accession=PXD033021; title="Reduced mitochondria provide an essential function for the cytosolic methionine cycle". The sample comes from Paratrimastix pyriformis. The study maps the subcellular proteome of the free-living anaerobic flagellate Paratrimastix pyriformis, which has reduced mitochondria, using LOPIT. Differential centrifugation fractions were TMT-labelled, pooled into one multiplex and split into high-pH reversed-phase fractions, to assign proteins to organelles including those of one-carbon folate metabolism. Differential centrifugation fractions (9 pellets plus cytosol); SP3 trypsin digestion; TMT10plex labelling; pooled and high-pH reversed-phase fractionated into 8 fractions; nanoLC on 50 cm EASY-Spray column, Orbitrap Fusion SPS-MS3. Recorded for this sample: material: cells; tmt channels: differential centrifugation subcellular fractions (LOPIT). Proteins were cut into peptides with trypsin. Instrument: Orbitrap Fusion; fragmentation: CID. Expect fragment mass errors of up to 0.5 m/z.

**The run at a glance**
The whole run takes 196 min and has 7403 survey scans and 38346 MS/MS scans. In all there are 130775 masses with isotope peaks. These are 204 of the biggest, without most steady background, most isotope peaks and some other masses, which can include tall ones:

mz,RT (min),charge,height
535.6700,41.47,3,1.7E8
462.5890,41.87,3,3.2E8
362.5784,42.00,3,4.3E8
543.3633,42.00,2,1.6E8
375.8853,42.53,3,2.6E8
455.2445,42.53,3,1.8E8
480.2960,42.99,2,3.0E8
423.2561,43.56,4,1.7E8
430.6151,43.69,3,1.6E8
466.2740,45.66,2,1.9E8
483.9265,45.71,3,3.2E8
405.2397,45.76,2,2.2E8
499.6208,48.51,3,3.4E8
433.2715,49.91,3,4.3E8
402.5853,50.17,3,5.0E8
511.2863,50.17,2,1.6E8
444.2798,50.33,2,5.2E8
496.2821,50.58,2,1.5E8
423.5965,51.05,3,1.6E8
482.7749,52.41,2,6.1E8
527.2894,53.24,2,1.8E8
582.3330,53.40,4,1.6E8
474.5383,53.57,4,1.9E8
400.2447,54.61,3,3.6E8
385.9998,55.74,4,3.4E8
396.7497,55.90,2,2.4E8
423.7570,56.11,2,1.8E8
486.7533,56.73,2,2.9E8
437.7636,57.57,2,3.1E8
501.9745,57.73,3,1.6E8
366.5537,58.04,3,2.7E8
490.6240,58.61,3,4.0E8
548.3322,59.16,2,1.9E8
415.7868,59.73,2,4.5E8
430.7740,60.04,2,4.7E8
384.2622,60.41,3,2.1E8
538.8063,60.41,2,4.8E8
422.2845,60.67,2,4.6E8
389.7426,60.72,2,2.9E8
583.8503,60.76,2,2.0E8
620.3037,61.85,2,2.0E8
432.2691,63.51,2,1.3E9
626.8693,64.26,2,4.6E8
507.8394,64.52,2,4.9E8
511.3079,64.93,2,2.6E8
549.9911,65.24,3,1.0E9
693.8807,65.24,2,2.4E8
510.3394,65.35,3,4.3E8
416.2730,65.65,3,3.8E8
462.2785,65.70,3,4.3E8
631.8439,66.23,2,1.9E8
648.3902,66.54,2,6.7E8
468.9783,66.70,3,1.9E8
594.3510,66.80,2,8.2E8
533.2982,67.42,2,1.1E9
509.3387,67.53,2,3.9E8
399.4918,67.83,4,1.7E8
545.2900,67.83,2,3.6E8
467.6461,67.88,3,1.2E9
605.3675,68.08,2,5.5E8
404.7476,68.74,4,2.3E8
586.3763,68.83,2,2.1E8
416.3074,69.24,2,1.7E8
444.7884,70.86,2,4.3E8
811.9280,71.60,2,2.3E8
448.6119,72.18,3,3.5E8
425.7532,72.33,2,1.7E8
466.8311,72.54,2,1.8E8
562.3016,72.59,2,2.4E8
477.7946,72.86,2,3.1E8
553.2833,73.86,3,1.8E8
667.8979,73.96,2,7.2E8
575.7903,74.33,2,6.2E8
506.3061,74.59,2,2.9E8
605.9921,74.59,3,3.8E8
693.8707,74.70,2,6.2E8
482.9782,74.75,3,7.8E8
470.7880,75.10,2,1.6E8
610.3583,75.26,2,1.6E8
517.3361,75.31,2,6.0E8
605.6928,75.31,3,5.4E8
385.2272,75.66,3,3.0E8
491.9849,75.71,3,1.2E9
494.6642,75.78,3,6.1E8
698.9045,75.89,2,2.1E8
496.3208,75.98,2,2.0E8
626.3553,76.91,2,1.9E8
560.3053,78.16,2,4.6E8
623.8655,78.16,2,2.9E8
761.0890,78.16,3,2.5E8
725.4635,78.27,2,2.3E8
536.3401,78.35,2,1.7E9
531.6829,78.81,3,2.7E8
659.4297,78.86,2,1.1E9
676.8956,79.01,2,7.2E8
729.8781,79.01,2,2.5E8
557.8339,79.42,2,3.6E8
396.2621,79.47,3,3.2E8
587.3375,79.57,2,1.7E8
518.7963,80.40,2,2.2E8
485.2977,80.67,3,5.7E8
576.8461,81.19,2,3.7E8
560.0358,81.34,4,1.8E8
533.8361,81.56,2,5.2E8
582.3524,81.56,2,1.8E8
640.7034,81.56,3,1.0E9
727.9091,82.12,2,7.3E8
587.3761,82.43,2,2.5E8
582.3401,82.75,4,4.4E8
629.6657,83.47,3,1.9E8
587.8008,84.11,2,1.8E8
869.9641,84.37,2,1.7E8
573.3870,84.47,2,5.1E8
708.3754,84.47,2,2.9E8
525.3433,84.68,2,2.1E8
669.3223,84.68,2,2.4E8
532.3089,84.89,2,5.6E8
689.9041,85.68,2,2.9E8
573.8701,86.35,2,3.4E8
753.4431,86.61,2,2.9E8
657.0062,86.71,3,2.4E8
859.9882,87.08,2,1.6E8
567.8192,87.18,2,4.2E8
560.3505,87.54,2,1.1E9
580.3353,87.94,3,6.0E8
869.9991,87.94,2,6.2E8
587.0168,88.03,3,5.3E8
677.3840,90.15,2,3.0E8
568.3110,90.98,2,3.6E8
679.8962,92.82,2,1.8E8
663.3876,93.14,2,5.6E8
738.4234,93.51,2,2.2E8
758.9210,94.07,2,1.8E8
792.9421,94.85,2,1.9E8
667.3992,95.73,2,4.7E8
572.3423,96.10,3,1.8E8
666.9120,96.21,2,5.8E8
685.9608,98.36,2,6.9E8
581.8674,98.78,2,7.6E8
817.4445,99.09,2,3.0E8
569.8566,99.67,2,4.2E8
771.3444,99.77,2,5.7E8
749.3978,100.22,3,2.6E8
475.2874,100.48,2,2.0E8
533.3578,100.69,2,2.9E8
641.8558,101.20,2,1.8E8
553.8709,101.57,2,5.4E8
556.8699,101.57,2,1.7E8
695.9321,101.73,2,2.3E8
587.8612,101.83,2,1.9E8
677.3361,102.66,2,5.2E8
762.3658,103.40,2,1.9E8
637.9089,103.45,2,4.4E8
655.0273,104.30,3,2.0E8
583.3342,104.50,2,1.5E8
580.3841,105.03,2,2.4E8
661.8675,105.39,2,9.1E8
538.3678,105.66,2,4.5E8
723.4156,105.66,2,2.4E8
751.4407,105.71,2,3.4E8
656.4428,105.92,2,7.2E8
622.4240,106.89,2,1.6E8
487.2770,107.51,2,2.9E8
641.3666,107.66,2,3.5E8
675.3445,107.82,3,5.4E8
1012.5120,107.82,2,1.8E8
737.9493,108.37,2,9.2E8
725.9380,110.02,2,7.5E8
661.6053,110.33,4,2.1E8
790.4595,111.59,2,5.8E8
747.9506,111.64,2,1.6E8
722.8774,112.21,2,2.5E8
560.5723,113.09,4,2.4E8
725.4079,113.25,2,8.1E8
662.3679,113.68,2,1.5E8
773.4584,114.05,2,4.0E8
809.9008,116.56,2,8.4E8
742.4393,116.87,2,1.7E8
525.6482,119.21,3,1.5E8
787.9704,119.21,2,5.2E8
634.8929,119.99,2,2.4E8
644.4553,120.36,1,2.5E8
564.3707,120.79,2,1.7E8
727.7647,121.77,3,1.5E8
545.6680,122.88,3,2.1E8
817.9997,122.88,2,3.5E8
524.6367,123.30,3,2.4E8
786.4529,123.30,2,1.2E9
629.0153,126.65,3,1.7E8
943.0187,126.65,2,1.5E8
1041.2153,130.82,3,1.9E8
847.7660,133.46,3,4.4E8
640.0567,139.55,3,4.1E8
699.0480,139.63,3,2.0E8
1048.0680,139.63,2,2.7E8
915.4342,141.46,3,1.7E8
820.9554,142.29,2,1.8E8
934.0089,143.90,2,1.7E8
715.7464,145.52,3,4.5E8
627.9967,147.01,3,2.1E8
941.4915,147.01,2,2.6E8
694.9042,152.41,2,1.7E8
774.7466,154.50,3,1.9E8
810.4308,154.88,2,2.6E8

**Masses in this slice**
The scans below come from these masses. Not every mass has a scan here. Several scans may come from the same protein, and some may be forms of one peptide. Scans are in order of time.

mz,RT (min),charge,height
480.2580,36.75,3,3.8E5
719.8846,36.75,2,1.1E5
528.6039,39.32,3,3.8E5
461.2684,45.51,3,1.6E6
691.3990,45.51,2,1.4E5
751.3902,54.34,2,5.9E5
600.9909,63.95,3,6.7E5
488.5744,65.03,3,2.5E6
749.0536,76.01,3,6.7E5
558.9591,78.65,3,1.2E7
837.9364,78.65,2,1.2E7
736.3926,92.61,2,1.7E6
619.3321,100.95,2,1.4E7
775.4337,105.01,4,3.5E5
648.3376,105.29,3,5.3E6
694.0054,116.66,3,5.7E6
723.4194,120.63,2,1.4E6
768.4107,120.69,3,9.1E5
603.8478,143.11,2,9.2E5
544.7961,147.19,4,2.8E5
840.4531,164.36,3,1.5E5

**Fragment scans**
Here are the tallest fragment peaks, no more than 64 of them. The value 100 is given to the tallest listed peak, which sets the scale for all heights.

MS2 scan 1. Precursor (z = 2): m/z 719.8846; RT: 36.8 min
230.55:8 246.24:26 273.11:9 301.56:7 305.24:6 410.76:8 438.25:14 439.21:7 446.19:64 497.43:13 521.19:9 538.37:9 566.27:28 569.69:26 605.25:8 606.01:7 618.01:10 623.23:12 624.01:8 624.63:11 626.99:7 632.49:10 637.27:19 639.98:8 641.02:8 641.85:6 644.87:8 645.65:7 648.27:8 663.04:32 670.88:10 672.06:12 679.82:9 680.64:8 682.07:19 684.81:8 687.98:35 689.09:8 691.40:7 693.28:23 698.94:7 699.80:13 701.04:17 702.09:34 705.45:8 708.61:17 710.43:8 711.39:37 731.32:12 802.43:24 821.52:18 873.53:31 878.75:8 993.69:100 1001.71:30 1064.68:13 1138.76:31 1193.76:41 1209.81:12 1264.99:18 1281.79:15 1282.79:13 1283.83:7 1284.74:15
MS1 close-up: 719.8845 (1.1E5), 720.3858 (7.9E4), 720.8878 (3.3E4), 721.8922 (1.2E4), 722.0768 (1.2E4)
Candidates: {"[+229.1629]-AHQAALGDAEAR": 0.99}
Peaks accounted for: y2 at 246.24 | a1 at 273.11 | b2 at 438.25 | y4 at 446.19 | b8++ at 497.43 | a3 at 538.37 | b3 at 566.27 | b4 at 637.27 | b5-NH3 at 691.40 | b5 at 708.61 | y7 at 731.32 | y8 at 802.43 | b6 at 821.52 | y9 at 873.53 | b7 at 878.75 | b8 at 993.69 | y10 at 1001.71 | b9 at 1064.68 | y11 at 1138.76 | b10 at 1193.76

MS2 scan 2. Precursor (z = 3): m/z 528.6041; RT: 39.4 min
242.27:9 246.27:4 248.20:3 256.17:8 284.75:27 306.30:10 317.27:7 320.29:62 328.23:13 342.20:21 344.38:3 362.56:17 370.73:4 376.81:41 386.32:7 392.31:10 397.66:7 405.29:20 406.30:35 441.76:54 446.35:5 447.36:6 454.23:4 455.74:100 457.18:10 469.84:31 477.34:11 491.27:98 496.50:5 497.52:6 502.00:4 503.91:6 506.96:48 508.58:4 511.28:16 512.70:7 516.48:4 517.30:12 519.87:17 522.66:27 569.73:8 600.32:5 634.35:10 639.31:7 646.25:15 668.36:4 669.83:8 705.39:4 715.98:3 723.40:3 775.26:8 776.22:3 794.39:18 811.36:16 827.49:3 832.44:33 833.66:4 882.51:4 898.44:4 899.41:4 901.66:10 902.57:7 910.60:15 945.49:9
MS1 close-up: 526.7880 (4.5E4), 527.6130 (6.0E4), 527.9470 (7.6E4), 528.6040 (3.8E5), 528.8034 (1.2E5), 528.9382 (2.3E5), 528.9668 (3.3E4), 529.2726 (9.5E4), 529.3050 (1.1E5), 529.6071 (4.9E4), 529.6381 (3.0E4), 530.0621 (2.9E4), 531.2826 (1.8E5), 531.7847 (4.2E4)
Candidates: {"[+229.1629]-GSHGALGEEAEAAR": 0.99}
Peaks accounted for: y2 at 246.27 | b3++ at 256.17 | b4++ at 284.75 | y3 at 317.27 | b5++ at 320.29 | b6++ at 376.81 | b7++ at 405.29 | y4 at 446.35 | b8++ at 469.84 | b3 at 511.28 | y5 at 517.30 | p-H2O+++ at 522.66 | b11++ at 634.35 | b5 at 639.31 | y6 at 646.25 | b12++ at 669.83 | b13++ at 705.39 | y7 at 775.26 | y7 iso1 at 776.22 | y8 at 832.44 | y9 at 945.49

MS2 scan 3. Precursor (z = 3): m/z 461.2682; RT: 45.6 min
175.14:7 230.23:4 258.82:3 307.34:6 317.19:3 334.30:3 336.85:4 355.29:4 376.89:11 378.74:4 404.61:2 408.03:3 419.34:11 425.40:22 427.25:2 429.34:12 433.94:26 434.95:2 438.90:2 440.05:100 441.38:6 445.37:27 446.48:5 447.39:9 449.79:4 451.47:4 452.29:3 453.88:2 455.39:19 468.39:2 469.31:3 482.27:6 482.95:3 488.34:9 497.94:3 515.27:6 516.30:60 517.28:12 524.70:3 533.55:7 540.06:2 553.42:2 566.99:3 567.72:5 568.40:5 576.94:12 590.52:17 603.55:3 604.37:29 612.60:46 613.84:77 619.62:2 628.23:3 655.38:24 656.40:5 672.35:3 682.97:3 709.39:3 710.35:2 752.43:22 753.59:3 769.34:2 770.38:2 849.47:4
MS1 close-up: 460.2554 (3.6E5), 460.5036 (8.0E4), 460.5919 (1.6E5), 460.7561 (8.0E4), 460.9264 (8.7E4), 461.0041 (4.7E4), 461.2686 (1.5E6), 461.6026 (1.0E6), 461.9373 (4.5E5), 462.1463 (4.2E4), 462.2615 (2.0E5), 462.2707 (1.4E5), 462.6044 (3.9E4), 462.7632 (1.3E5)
Candidates: {"[+229.1629]-SQAPPPRPFR": 0.99}
Peaks accounted for: y1 at 175.14 | b1 at 317.19 | y5++ at 336.85 | y3 at 419.34 | y7++ at 433.94 | b2 at 445.37 | b2 iso1 at 446.48 | p-H2O+++ at 455.39 | y8++ at 469.31 | a3 at 488.34 | b3 at 516.30 | b3 iso1 at 517.28 | y9++ at 533.55 | b9++ at 604.37 | y5-NH3 at 655.38 | y5-NH3 iso1 at 656.40 | y5 at 672.35 | y6-NH3 at 752.43 | y6-NH3 iso1 at 753.59

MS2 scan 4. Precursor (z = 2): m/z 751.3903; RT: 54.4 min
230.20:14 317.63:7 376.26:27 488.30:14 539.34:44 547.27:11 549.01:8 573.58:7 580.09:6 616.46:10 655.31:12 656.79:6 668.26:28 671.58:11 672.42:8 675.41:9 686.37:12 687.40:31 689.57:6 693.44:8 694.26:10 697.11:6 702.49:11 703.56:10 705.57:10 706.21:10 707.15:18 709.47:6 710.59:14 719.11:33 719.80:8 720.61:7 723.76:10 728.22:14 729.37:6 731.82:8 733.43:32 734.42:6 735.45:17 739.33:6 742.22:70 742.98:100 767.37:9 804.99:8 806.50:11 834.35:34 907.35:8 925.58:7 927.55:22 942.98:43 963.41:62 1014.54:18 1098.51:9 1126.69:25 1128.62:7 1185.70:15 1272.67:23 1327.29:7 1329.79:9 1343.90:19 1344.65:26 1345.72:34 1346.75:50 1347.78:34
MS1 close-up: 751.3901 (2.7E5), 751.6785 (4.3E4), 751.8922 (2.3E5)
Candidates: {"[+229.1629]-SGNSC[+57.0215]VEYK[+229.1629]": 0.99}
Peaks accounted for: y1 at 376.26 | b3 at 488.30 | y2 at 539.34 | y3 at 668.26 | b5 at 735.45 | p-H2O++ at 742.22 | y4 at 767.37 | b6 at 834.35 | y5 at 927.55 | b7 at 963.41 | y6 at 1014.54 | a8 at 1098.51 | b8 at 1126.69 | y7 at 1128.62 | y8 at 1185.70

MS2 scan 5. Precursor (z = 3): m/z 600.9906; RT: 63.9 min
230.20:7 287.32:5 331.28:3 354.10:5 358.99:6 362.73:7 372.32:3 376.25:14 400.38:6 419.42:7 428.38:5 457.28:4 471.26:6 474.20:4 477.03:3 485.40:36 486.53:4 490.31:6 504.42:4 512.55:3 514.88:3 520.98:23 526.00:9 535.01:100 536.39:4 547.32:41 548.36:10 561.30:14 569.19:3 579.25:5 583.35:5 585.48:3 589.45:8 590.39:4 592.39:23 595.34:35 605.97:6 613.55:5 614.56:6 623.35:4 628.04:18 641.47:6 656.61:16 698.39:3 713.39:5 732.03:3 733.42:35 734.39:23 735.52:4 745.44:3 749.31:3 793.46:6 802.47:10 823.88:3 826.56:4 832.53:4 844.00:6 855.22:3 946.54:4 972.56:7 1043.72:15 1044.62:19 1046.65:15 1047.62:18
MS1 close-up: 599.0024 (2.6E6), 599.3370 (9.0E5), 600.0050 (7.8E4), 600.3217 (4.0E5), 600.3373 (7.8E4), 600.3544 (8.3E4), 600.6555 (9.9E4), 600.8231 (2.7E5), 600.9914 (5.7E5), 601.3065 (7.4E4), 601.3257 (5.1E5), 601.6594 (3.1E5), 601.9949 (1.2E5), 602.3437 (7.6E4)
Candidates: {"[+229.1629]-QQHTMNVWGNK[+229.1629]": 0.99}
Peaks accounted for: y1 at 376.25 | b5++ at 428.38 | b6++ at 485.40 | y2 at 490.31 | b7-H2O++ at 526.00 | b7++ at 535.01 | y3 at 547.32 | y3 iso1 at 548.36 | b3 at 623.35 | b8++ at 628.04 | b9++ at 656.61 | y4 at 733.42 | y5 at 832.53 | y6 at 946.54

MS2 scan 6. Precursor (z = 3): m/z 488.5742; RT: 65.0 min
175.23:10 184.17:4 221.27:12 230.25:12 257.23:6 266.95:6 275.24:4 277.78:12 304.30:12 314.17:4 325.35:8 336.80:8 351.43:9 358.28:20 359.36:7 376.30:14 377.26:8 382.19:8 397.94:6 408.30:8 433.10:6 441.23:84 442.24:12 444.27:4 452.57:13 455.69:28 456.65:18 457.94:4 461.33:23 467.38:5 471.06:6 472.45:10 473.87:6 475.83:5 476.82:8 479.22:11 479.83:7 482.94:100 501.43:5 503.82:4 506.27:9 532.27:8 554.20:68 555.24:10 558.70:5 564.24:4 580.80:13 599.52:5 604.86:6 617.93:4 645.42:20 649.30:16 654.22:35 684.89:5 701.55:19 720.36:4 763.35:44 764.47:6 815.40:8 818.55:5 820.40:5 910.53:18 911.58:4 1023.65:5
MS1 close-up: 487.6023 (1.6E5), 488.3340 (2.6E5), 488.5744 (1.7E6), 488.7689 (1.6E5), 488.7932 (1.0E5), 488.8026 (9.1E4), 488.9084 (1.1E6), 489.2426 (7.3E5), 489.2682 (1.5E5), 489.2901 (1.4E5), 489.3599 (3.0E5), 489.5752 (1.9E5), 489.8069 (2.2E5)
Candidates: {"[+229.1629]-AGMC[+57.0215]NFIHER": 0.99}
Peaks accounted for: y1 at 175.23 | y3++ at 221.27 | y4++ at 277.78 | y2 at 304.30 | y5++ at 351.43 | b2 at 358.28 | b2 iso1 at 359.36 | b5++ at 382.19 | y6++ at 408.30 | y3 at 441.23 | y3 iso1 at 442.24 | b6++ at 455.69 | a3 at 461.33 | y7-H2O++ at 479.22 | p-H2O+++ at 482.94 | y4 or y8++ at 554.20 | b8++ at 580.80 | b9++ at 645.42 | b4 at 649.30 | y5 at 701.55 | b5 at 763.35 | b5 iso1 at 764.47 | y6 at 815.40 | b6 at 910.53 | b6 iso1 at 911.58 | b7 at 1023.65

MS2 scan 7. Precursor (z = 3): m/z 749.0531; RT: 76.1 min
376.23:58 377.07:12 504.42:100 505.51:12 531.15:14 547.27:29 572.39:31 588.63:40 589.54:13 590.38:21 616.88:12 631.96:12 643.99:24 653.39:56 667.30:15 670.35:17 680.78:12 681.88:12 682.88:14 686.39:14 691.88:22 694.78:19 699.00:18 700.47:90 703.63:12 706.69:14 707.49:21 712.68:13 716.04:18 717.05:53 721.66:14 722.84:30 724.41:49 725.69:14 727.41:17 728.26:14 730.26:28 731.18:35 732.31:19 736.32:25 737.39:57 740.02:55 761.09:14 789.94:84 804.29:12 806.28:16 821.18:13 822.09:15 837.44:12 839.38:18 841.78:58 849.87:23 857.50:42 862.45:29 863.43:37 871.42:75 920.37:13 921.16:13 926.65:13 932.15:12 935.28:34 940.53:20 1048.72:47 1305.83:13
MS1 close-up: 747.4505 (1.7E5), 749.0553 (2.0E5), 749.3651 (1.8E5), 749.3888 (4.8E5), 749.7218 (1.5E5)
Candidates: {"[+229.1629]-TQIQYGQQETDGYQK[+229.1629]": 0.99}
Peaks accounted for: y1 at 376.23 | y1 iso1 at 377.07 | y2 at 504.42 | y2 iso1 at 505.51 | b3 at 572.39 | b8++ at 588.63 | b9++ at 653.39 | y3 at 667.30 | y10++ at 691.88 | b4 at 700.47 | y4-NH3 at 707.49 | y4 at 724.41 | b12++ at 789.94 | y12++ at 837.44 | y5 at 839.38 | b13-H2O++ at 862.45 | b5 at 863.43 | b13++ at 871.42 | b6 at 920.37 | b14-H2O++ at 926.65 | b14++ at 935.28 | y6 at 940.53 | b7 at 1048.72 | b9 at 1305.83

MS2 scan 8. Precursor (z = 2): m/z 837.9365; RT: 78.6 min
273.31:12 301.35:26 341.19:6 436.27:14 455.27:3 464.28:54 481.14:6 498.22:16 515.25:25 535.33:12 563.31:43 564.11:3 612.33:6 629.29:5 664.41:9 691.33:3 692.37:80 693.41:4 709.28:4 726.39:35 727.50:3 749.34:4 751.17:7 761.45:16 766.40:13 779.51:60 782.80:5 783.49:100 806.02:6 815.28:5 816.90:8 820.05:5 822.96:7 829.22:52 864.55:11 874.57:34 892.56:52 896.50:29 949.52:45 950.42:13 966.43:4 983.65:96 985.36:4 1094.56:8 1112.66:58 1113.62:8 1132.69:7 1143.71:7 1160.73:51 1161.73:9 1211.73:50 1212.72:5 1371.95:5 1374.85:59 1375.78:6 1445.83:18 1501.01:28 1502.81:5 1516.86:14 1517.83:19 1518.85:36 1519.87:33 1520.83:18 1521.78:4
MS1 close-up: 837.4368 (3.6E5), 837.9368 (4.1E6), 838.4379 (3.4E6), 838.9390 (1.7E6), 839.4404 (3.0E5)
Candidates: {"[+229.1629]-AYVESLGPNPNER": 0.99}
Peaks accounted for: a1 at 273.31 | b1 at 301.35 | a2 at 436.27 | b2 at 464.28 | y4-NH3 at 498.22 | y4 at 515.25 | a3 at 535.33 | b3 at 563.31 | b3 iso1 at 564.11 | y5-NH3 at 612.33 | y5 at 629.29 | a4 at 664.41 | b4 at 692.37 | b4 iso1 at 693.41 | y6-NH3 at 709.28 | y6 at 726.39 | y6 iso1 at 727.50 | b5-H2O at 761.45 | y7-NH3 at 766.40 | b5 at 779.51 | y7 at 783.49 | p-H2O++ at 829.22 | a6 at 864.55 | b6-H2O at 874.57 | b6 at 892.56 | y8 at 896.50 | b7 at 949.52 | b7 iso1 at 950.42 | y9-NH3 at 966.43 | y9 at 983.65 | y10-H2O at 1094.56 | y10 at 1112.66 | y10 iso1 at 1113.62 | a9 at 1132.69 | b9-NH3 at 1143.71 | b9 at 1160.73 | b9 iso1 at 1161.73 | y11 at 1211.73 | y11 iso1 at 1212.72 | b11 at 1371.95 | y12 at 1374.85 | y12 iso1 at 1375.78 | b12 at 1501.01

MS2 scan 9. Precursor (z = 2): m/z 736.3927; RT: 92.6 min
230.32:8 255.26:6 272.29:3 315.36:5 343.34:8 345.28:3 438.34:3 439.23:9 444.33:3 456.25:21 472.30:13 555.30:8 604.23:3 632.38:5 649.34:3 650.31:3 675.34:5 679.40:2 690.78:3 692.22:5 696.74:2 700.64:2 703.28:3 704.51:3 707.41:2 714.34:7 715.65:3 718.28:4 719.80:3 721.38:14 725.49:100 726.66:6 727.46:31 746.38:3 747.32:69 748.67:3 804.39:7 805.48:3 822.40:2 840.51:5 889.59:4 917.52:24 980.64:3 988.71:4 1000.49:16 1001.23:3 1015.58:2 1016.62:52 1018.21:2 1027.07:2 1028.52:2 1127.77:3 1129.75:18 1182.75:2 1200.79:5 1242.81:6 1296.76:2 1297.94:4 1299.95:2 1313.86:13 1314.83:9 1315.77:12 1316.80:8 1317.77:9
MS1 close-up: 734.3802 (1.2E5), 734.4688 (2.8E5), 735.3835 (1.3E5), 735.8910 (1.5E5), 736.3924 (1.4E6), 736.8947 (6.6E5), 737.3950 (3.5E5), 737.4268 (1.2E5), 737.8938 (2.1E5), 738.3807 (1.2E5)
Candidates: {"[+229.1629]-LEC[+57.0215]DGLVPSPR": 0.99}
Peaks accounted for: y2 at 272.29 | a1 at 315.36 | b1 at 343.34 | y4-H2O at 438.34 | y4-NH3 at 439.23 | a2 at 444.33 | y4 at 456.25 | b2 at 472.30 | y5 at 555.30 | b3 at 632.38 | y6-H2O at 650.31 | y7-H2O at 707.41 | y7 at 725.49 | y7 iso1 at 726.66 | p-H2O++ at 727.46 | b4 at 747.32 | b5 at 804.39 | b5 iso1 at 805.48 | y8-H2O at 822.40 | y8 at 840.51 | b6 at 917.52 | y9 at 1000.49 | b7 at 1016.62 | b9-H2O at 1182.75

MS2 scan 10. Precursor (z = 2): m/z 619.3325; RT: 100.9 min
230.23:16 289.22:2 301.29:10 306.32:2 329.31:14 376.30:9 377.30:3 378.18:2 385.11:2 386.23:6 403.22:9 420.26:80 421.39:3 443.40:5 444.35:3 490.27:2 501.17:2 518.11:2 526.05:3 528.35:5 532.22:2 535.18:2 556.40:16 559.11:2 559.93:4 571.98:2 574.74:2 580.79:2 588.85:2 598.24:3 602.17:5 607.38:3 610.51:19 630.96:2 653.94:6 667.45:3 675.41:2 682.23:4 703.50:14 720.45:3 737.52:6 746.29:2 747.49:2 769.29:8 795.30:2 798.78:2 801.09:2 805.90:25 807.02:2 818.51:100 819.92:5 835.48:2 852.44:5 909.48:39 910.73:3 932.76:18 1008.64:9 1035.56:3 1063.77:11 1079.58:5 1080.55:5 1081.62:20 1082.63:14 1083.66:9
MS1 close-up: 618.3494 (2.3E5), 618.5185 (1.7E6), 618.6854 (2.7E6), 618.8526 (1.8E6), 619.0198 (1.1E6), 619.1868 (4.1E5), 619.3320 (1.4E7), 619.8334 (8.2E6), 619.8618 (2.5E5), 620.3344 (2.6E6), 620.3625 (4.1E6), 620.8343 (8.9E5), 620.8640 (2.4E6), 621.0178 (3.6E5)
Candidates: {"[+229.1629]-VGGLFDNMR": 0.99}
Peaks accounted for: a1 at 301.29 | b1 at 329.31 | b2 at 386.23 | y3-NH3 at 403.22 | y3 at 420.26 | y3 iso1 at 421.39 | b3 at 443.40 | y4 at 535.18 | b4 at 556.40 | p-H2O++ at 610.51 | b5 at 703.50 | b6 at 818.51 | y7-NH3 at 835.48 | y7 at 852.44 | y8 at 909.48 | a8 at 1035.56 | b8 at 1063.77

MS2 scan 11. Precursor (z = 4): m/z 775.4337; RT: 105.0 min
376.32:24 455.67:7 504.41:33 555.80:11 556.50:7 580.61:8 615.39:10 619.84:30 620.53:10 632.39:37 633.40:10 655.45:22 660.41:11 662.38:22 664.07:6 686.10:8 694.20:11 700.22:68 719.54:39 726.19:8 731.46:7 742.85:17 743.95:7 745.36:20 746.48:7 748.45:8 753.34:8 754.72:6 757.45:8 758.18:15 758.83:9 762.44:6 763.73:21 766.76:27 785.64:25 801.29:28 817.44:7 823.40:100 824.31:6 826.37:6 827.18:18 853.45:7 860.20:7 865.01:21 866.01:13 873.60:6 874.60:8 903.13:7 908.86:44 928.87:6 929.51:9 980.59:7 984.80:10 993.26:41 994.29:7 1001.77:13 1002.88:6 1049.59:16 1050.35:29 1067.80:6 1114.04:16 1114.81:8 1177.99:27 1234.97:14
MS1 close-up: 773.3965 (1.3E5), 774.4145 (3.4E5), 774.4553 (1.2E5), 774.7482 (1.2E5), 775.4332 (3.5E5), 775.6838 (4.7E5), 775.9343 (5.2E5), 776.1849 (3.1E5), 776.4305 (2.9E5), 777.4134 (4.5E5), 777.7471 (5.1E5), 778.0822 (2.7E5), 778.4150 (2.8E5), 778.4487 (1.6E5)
Candidates: {"[+229.1629]-RPAEVQSLQAQYQQQIQQLQQK[+229.1629]": 0.99}
Peaks accounted for: y1 at 376.32 | y2 at 504.41 | b8++ at 555.80 | y3-NH3 at 615.39 | b9++ at 619.84 | y3 at 632.39 | y3 iso1 at 633.40 | b10++ or a4 at 655.45 | y9++ at 686.10 | b11++ at 719.54 | y4 at 745.36 | y4 iso1 at 746.48 | b12++ at 801.29 | b13++ at 865.01 | y5 at 873.60 | b7-NH3 at 980.59 | b15++ at 993.26 | y6 at 1001.77 | y6 iso1 at 1002.88 | b16++ at 1049.59 | b17++ at 1114.04 | b18++ at 1177.99

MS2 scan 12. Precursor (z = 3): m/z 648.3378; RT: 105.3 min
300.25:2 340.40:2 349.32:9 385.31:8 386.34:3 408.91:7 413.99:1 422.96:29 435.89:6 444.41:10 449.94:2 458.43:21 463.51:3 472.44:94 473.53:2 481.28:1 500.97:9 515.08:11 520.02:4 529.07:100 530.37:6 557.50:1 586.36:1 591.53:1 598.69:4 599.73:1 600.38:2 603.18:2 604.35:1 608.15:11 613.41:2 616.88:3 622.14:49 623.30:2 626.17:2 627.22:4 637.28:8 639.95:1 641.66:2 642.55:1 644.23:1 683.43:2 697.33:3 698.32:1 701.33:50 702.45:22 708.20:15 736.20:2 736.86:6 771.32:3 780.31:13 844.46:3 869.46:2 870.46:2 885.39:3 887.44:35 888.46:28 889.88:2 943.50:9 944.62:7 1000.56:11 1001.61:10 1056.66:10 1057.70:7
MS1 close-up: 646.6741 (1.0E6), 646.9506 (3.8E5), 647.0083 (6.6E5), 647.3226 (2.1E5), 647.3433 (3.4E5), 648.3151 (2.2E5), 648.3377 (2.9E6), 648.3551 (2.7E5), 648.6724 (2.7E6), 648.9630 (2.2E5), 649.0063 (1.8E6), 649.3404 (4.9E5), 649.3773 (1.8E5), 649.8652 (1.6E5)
Candidates: {"[+229.1629]-NHTDFVIWGDGSPLR": 0.99}
Peaks accounted for: b4++ at 349.32 | y3 at 385.31 | y3 iso1 at 386.34 | b5++ at 422.96 | y8++ at 444.41 | y4 or b6++ at 472.44 | y9++ at 500.97 | b7++ at 529.07 | b8++ at 622.14 | y7-H2O at 683.43 | b4 at 697.33 | b4 iso1 at 698.32 | y7 at 701.33 | y7 iso1 at 702.45 | b10++ at 708.20 | b11++ at 736.86 | b12++ at 780.31 | b5 at 844.46 | y8 at 887.44 | b6 at 943.50 | b6 iso1 at 944.62 | y9 at 1000.56 | b7 at 1056.66 | b7 iso1 at 1057.70

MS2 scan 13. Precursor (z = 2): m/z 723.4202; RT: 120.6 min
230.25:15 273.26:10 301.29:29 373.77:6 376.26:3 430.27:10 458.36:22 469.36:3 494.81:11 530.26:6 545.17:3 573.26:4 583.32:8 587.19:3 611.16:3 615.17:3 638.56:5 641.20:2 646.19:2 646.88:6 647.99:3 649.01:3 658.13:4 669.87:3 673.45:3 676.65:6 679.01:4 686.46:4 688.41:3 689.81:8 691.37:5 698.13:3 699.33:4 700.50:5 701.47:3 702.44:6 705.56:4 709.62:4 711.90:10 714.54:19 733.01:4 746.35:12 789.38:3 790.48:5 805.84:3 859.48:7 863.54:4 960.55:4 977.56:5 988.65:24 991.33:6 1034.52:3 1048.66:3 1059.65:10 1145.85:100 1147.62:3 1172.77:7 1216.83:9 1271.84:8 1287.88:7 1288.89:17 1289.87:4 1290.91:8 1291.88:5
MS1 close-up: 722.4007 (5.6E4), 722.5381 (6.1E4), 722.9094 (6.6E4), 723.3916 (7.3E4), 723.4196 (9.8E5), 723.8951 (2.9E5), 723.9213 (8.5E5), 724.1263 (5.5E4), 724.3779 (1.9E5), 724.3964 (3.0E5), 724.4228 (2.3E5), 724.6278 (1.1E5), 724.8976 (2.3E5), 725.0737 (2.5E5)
Candidates: {"[+229.1629]-APANYLEALVR": 0.99}
Peaks accounted for: a1 at 273.26 | b1 at 301.29 | y4 at 458.36 | b3 at 469.36 | b4 at 583.32 | y6 at 700.50 | y6 iso1 at 701.47 | p-H2O++ at 714.54 | b5 at 746.35 | b6 at 859.48 | y7 at 863.54 | y8 at 977.56 | b7 at 988.65 | y9 at 1048.66 | b8 at 1059.65 | y10 at 1145.85 | b9 at 1172.77 | b10 at 1271.84

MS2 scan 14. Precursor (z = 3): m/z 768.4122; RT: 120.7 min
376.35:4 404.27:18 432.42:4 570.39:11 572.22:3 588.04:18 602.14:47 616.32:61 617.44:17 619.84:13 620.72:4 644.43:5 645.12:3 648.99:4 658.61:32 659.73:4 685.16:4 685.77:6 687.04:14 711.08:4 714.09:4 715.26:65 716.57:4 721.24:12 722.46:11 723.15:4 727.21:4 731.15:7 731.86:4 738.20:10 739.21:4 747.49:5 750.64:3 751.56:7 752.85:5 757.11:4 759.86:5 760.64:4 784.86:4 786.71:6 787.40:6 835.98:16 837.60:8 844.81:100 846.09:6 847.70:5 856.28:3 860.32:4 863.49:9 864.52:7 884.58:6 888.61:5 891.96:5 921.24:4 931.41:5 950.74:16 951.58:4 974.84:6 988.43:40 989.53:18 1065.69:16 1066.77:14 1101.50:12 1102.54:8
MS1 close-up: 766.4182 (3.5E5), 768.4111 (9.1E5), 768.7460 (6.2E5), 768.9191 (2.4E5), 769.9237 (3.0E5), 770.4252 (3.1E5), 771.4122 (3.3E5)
Candidates: {"[+229.1629]-AGVLPAVLDHLGAEDPDTQR": 0.99}
Peaks accounted for: y3 at 404.27 | b4 at 570.39 | b10++ at 602.14 | y5 at 616.32 | y5 iso1 at 617.44 | y11++ at 619.84 | b11++ at 658.61 | b12++ at 687.04 | b7 at 837.60 | b15++ at 844.81 | y7 at 860.32 | y8 at 931.41 | b8 or b17++ at 950.74 | y9 at 988.43 | y9 iso1 at 989.53 | b9 at 1065.69 | y10 at 1101.50 | y10 iso1 at 1102.54

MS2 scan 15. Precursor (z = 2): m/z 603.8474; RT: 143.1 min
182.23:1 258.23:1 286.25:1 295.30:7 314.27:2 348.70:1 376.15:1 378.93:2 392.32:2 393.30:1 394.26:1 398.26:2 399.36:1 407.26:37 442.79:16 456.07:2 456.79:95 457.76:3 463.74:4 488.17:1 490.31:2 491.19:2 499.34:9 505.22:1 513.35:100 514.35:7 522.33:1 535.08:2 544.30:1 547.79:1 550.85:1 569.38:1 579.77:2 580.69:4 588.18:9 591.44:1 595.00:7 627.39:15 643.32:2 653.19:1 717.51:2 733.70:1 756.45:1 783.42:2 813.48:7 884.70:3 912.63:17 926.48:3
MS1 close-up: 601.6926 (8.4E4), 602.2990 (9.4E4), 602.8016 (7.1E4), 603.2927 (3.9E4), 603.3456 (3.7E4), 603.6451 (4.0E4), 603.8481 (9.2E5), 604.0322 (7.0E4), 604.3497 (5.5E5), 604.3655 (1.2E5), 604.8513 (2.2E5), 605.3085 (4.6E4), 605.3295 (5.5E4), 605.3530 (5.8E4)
Candidates: {"[+229.1629]-LFHWVLY": 0.99}
Peaks accounted for: y2 at 295.30 | b4++ at 407.26 | b5++ at 456.79 | b6++ at 513.35 | p-H2O++ at 595.00 | b3 at 627.39 | b4 at 813.48 | a5 at 884.70 | b5 at 912.63

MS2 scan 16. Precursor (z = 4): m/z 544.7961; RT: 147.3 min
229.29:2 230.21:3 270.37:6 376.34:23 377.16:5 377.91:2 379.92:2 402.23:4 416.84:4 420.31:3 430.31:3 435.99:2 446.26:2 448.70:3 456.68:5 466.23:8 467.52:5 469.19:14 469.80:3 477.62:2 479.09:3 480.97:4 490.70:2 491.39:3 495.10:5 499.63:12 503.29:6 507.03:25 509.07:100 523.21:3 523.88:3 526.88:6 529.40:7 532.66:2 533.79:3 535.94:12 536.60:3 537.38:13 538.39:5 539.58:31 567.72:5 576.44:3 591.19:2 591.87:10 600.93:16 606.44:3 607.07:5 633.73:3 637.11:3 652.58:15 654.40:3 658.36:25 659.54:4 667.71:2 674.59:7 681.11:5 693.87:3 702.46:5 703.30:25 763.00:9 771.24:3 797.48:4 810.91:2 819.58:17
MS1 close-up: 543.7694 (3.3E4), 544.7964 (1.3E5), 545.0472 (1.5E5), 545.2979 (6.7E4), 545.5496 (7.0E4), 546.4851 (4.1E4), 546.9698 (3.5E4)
Candidates: none found

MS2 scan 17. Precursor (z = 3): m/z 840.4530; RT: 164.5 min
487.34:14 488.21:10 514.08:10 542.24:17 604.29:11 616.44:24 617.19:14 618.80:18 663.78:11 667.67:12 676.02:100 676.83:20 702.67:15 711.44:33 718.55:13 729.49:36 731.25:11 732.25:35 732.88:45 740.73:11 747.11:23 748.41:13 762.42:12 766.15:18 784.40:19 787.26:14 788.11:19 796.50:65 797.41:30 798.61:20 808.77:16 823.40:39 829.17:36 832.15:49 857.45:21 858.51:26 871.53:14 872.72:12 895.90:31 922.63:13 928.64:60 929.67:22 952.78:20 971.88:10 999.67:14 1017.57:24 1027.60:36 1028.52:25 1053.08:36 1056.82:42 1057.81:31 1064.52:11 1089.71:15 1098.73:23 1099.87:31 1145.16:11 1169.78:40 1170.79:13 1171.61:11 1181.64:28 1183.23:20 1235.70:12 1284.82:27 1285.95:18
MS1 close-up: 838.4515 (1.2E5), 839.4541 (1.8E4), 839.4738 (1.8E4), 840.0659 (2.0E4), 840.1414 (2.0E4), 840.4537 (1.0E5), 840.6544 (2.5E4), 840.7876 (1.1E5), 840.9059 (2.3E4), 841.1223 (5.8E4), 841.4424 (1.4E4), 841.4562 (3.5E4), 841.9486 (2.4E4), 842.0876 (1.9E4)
Candidates: {"[+229.1629]-IAQLEQDAHDLQAQLEAALGR": 0.99}
Peaks accounted for: y5 at 487.34 | y6 at 616.44 | b10++ at 676.02 | y13++ at 711.44 | y7 at 729.49 | b11++ at 732.88 | y14++ at 747.11 | b12++ at 796.50 | b13++ at 832.15 | y8 at 857.45 | b14++ at 895.90 | y9 at 928.64 | y9 iso1 at 929.67 | b15++ at 952.78 | a7 at 999.67 | b7 at 1027.60 | b7 iso1 at 1028.52 | y10 at 1056.82 | y10 iso1 at 1057.81 | b8 at 1098.73 | y11 at 1169.78 | y11 iso1 at 1170.79 | b9 at 1235.70 | y12 at 1284.82 | y12 iso1 at 1285.95

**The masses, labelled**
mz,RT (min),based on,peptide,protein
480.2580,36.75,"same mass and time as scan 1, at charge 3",[+229.1629]-AHQAALGDAEAR,Vacuolar protein 8 (A0ABQ8UQA5)
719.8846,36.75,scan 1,[+229.1629]-AHQAALGDAEAR,Vacuolar protein 8 (A0ABQ8UQA5)
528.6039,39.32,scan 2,[+229.1629]-GSHGALGEEAEAAR,Vacuolar protein 8 (A0ABQ8UQA5)
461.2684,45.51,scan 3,[+229.1629]-SQAPPPRPFR,Splicing factor U2af 38 kDa subunit (A0ABQ8UDX5)
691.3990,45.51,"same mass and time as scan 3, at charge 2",[+229.1629]-SQAPPPRPFR,Splicing factor U2af 38 kDa subunit (A0ABQ8UDX5)
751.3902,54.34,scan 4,[+229.1629]-SGNSC[+57.0215]VEYK[+229.1629],Tip elongation aberrant protein 1 (A0ABQ8UDT9)
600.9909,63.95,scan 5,[+229.1629]-QQHTMNVWGNK[+229.1629],Tip elongation aberrant protein 1 (A0ABQ8UDT9)
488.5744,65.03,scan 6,[+229.1629]-AGMC[+57.0215]NFIHER,Splicing factor U2af 38 kDa subunit (A0ABQ8UDX5)
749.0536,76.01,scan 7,[+229.1629]-TQIQYGQQETDGYQK[+229.1629],Vacuolar protein 8 (A0ABQ8UQA5)
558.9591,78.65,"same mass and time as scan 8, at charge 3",[+229.1629]-AYVESLGPNPNER,GDP-L-fucose synthase (A0ABQ8U7X3)
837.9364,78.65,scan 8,[+229.1629]-AYVESLGPNPNER,GDP-L-fucose synthase (A0ABQ8U7X3)
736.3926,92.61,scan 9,[+229.1629]-LEC[+57.0215]DGLVPSPR,Tip elongation aberrant protein 1 (A0ABQ8UDT9)
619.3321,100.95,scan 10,[+229.1629]-VGGLFDNMR,GDP-L-fucose synthase (A0ABQ8U7X3)
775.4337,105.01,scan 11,[+229.1629]-RPAEVQSLQAQYQQQIQQLQQK[+229.1629],Vacuolar protein 8 (A0ABQ8UQA5)
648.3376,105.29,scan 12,[+229.1629]-NHTDFVIWGDGSPLR,GDP-L-fucose synthase (A0ABQ8U7X3)
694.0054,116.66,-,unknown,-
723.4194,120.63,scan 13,[+229.1629]-APANYLEALVR,Vacuolar protein 8 (A0ABQ8UQA5)
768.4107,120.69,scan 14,[+229.1629]-AGVLPAVLDHLGAEDPDTQR,Vacuolar protein 8 (A0ABQ8UQA5)
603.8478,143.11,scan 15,[+229.1629]-LFHWVLY,GDP-L-fucose synthase (A0ABQ8U7X3)
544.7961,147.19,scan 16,unknown,-
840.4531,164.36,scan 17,[+229.1629]-IAQLEQDAHDLQAQLEAALGR,Vacuolar protein 8 (A0ABQ8UQA5)

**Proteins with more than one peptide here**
- Scans 1, 2, 7, 11, 13, 14 and 17: 7 peptides of Vacuolar protein 8 (PAPYR_2405, A0ABQ8UQA5). These scans cover residues 280-299, 687-700, 1139-1150, 1603-1623, 2198-2212, 3140-3161 and 3529-3539 of its 4394 residues.
- Scans 3 and 6: 2 peptides of Splicing factor U2af 38 kDa subunit (PAPYR_10114, A0ABQ8UDX5). These scans cover residues 32-41 and 216-225 of its 540 residues.
- Scans 4, 5 and 9: 3 peptides of Tip elongation aberrant protein 1 (PAPYR_7034, A0ABQ8UDT9). These scans cover residues 19-27, 174-184 and 264-274 of its 478 residues.
- Scans 8, 10, 12 and 15: 4 peptides of GDP-L-fucose synthase (PAPYR_10347, A0ABQ8U7X3). These scans cover residues 29-41, 77-85, 205-219 and 230-236 of its 325 residues.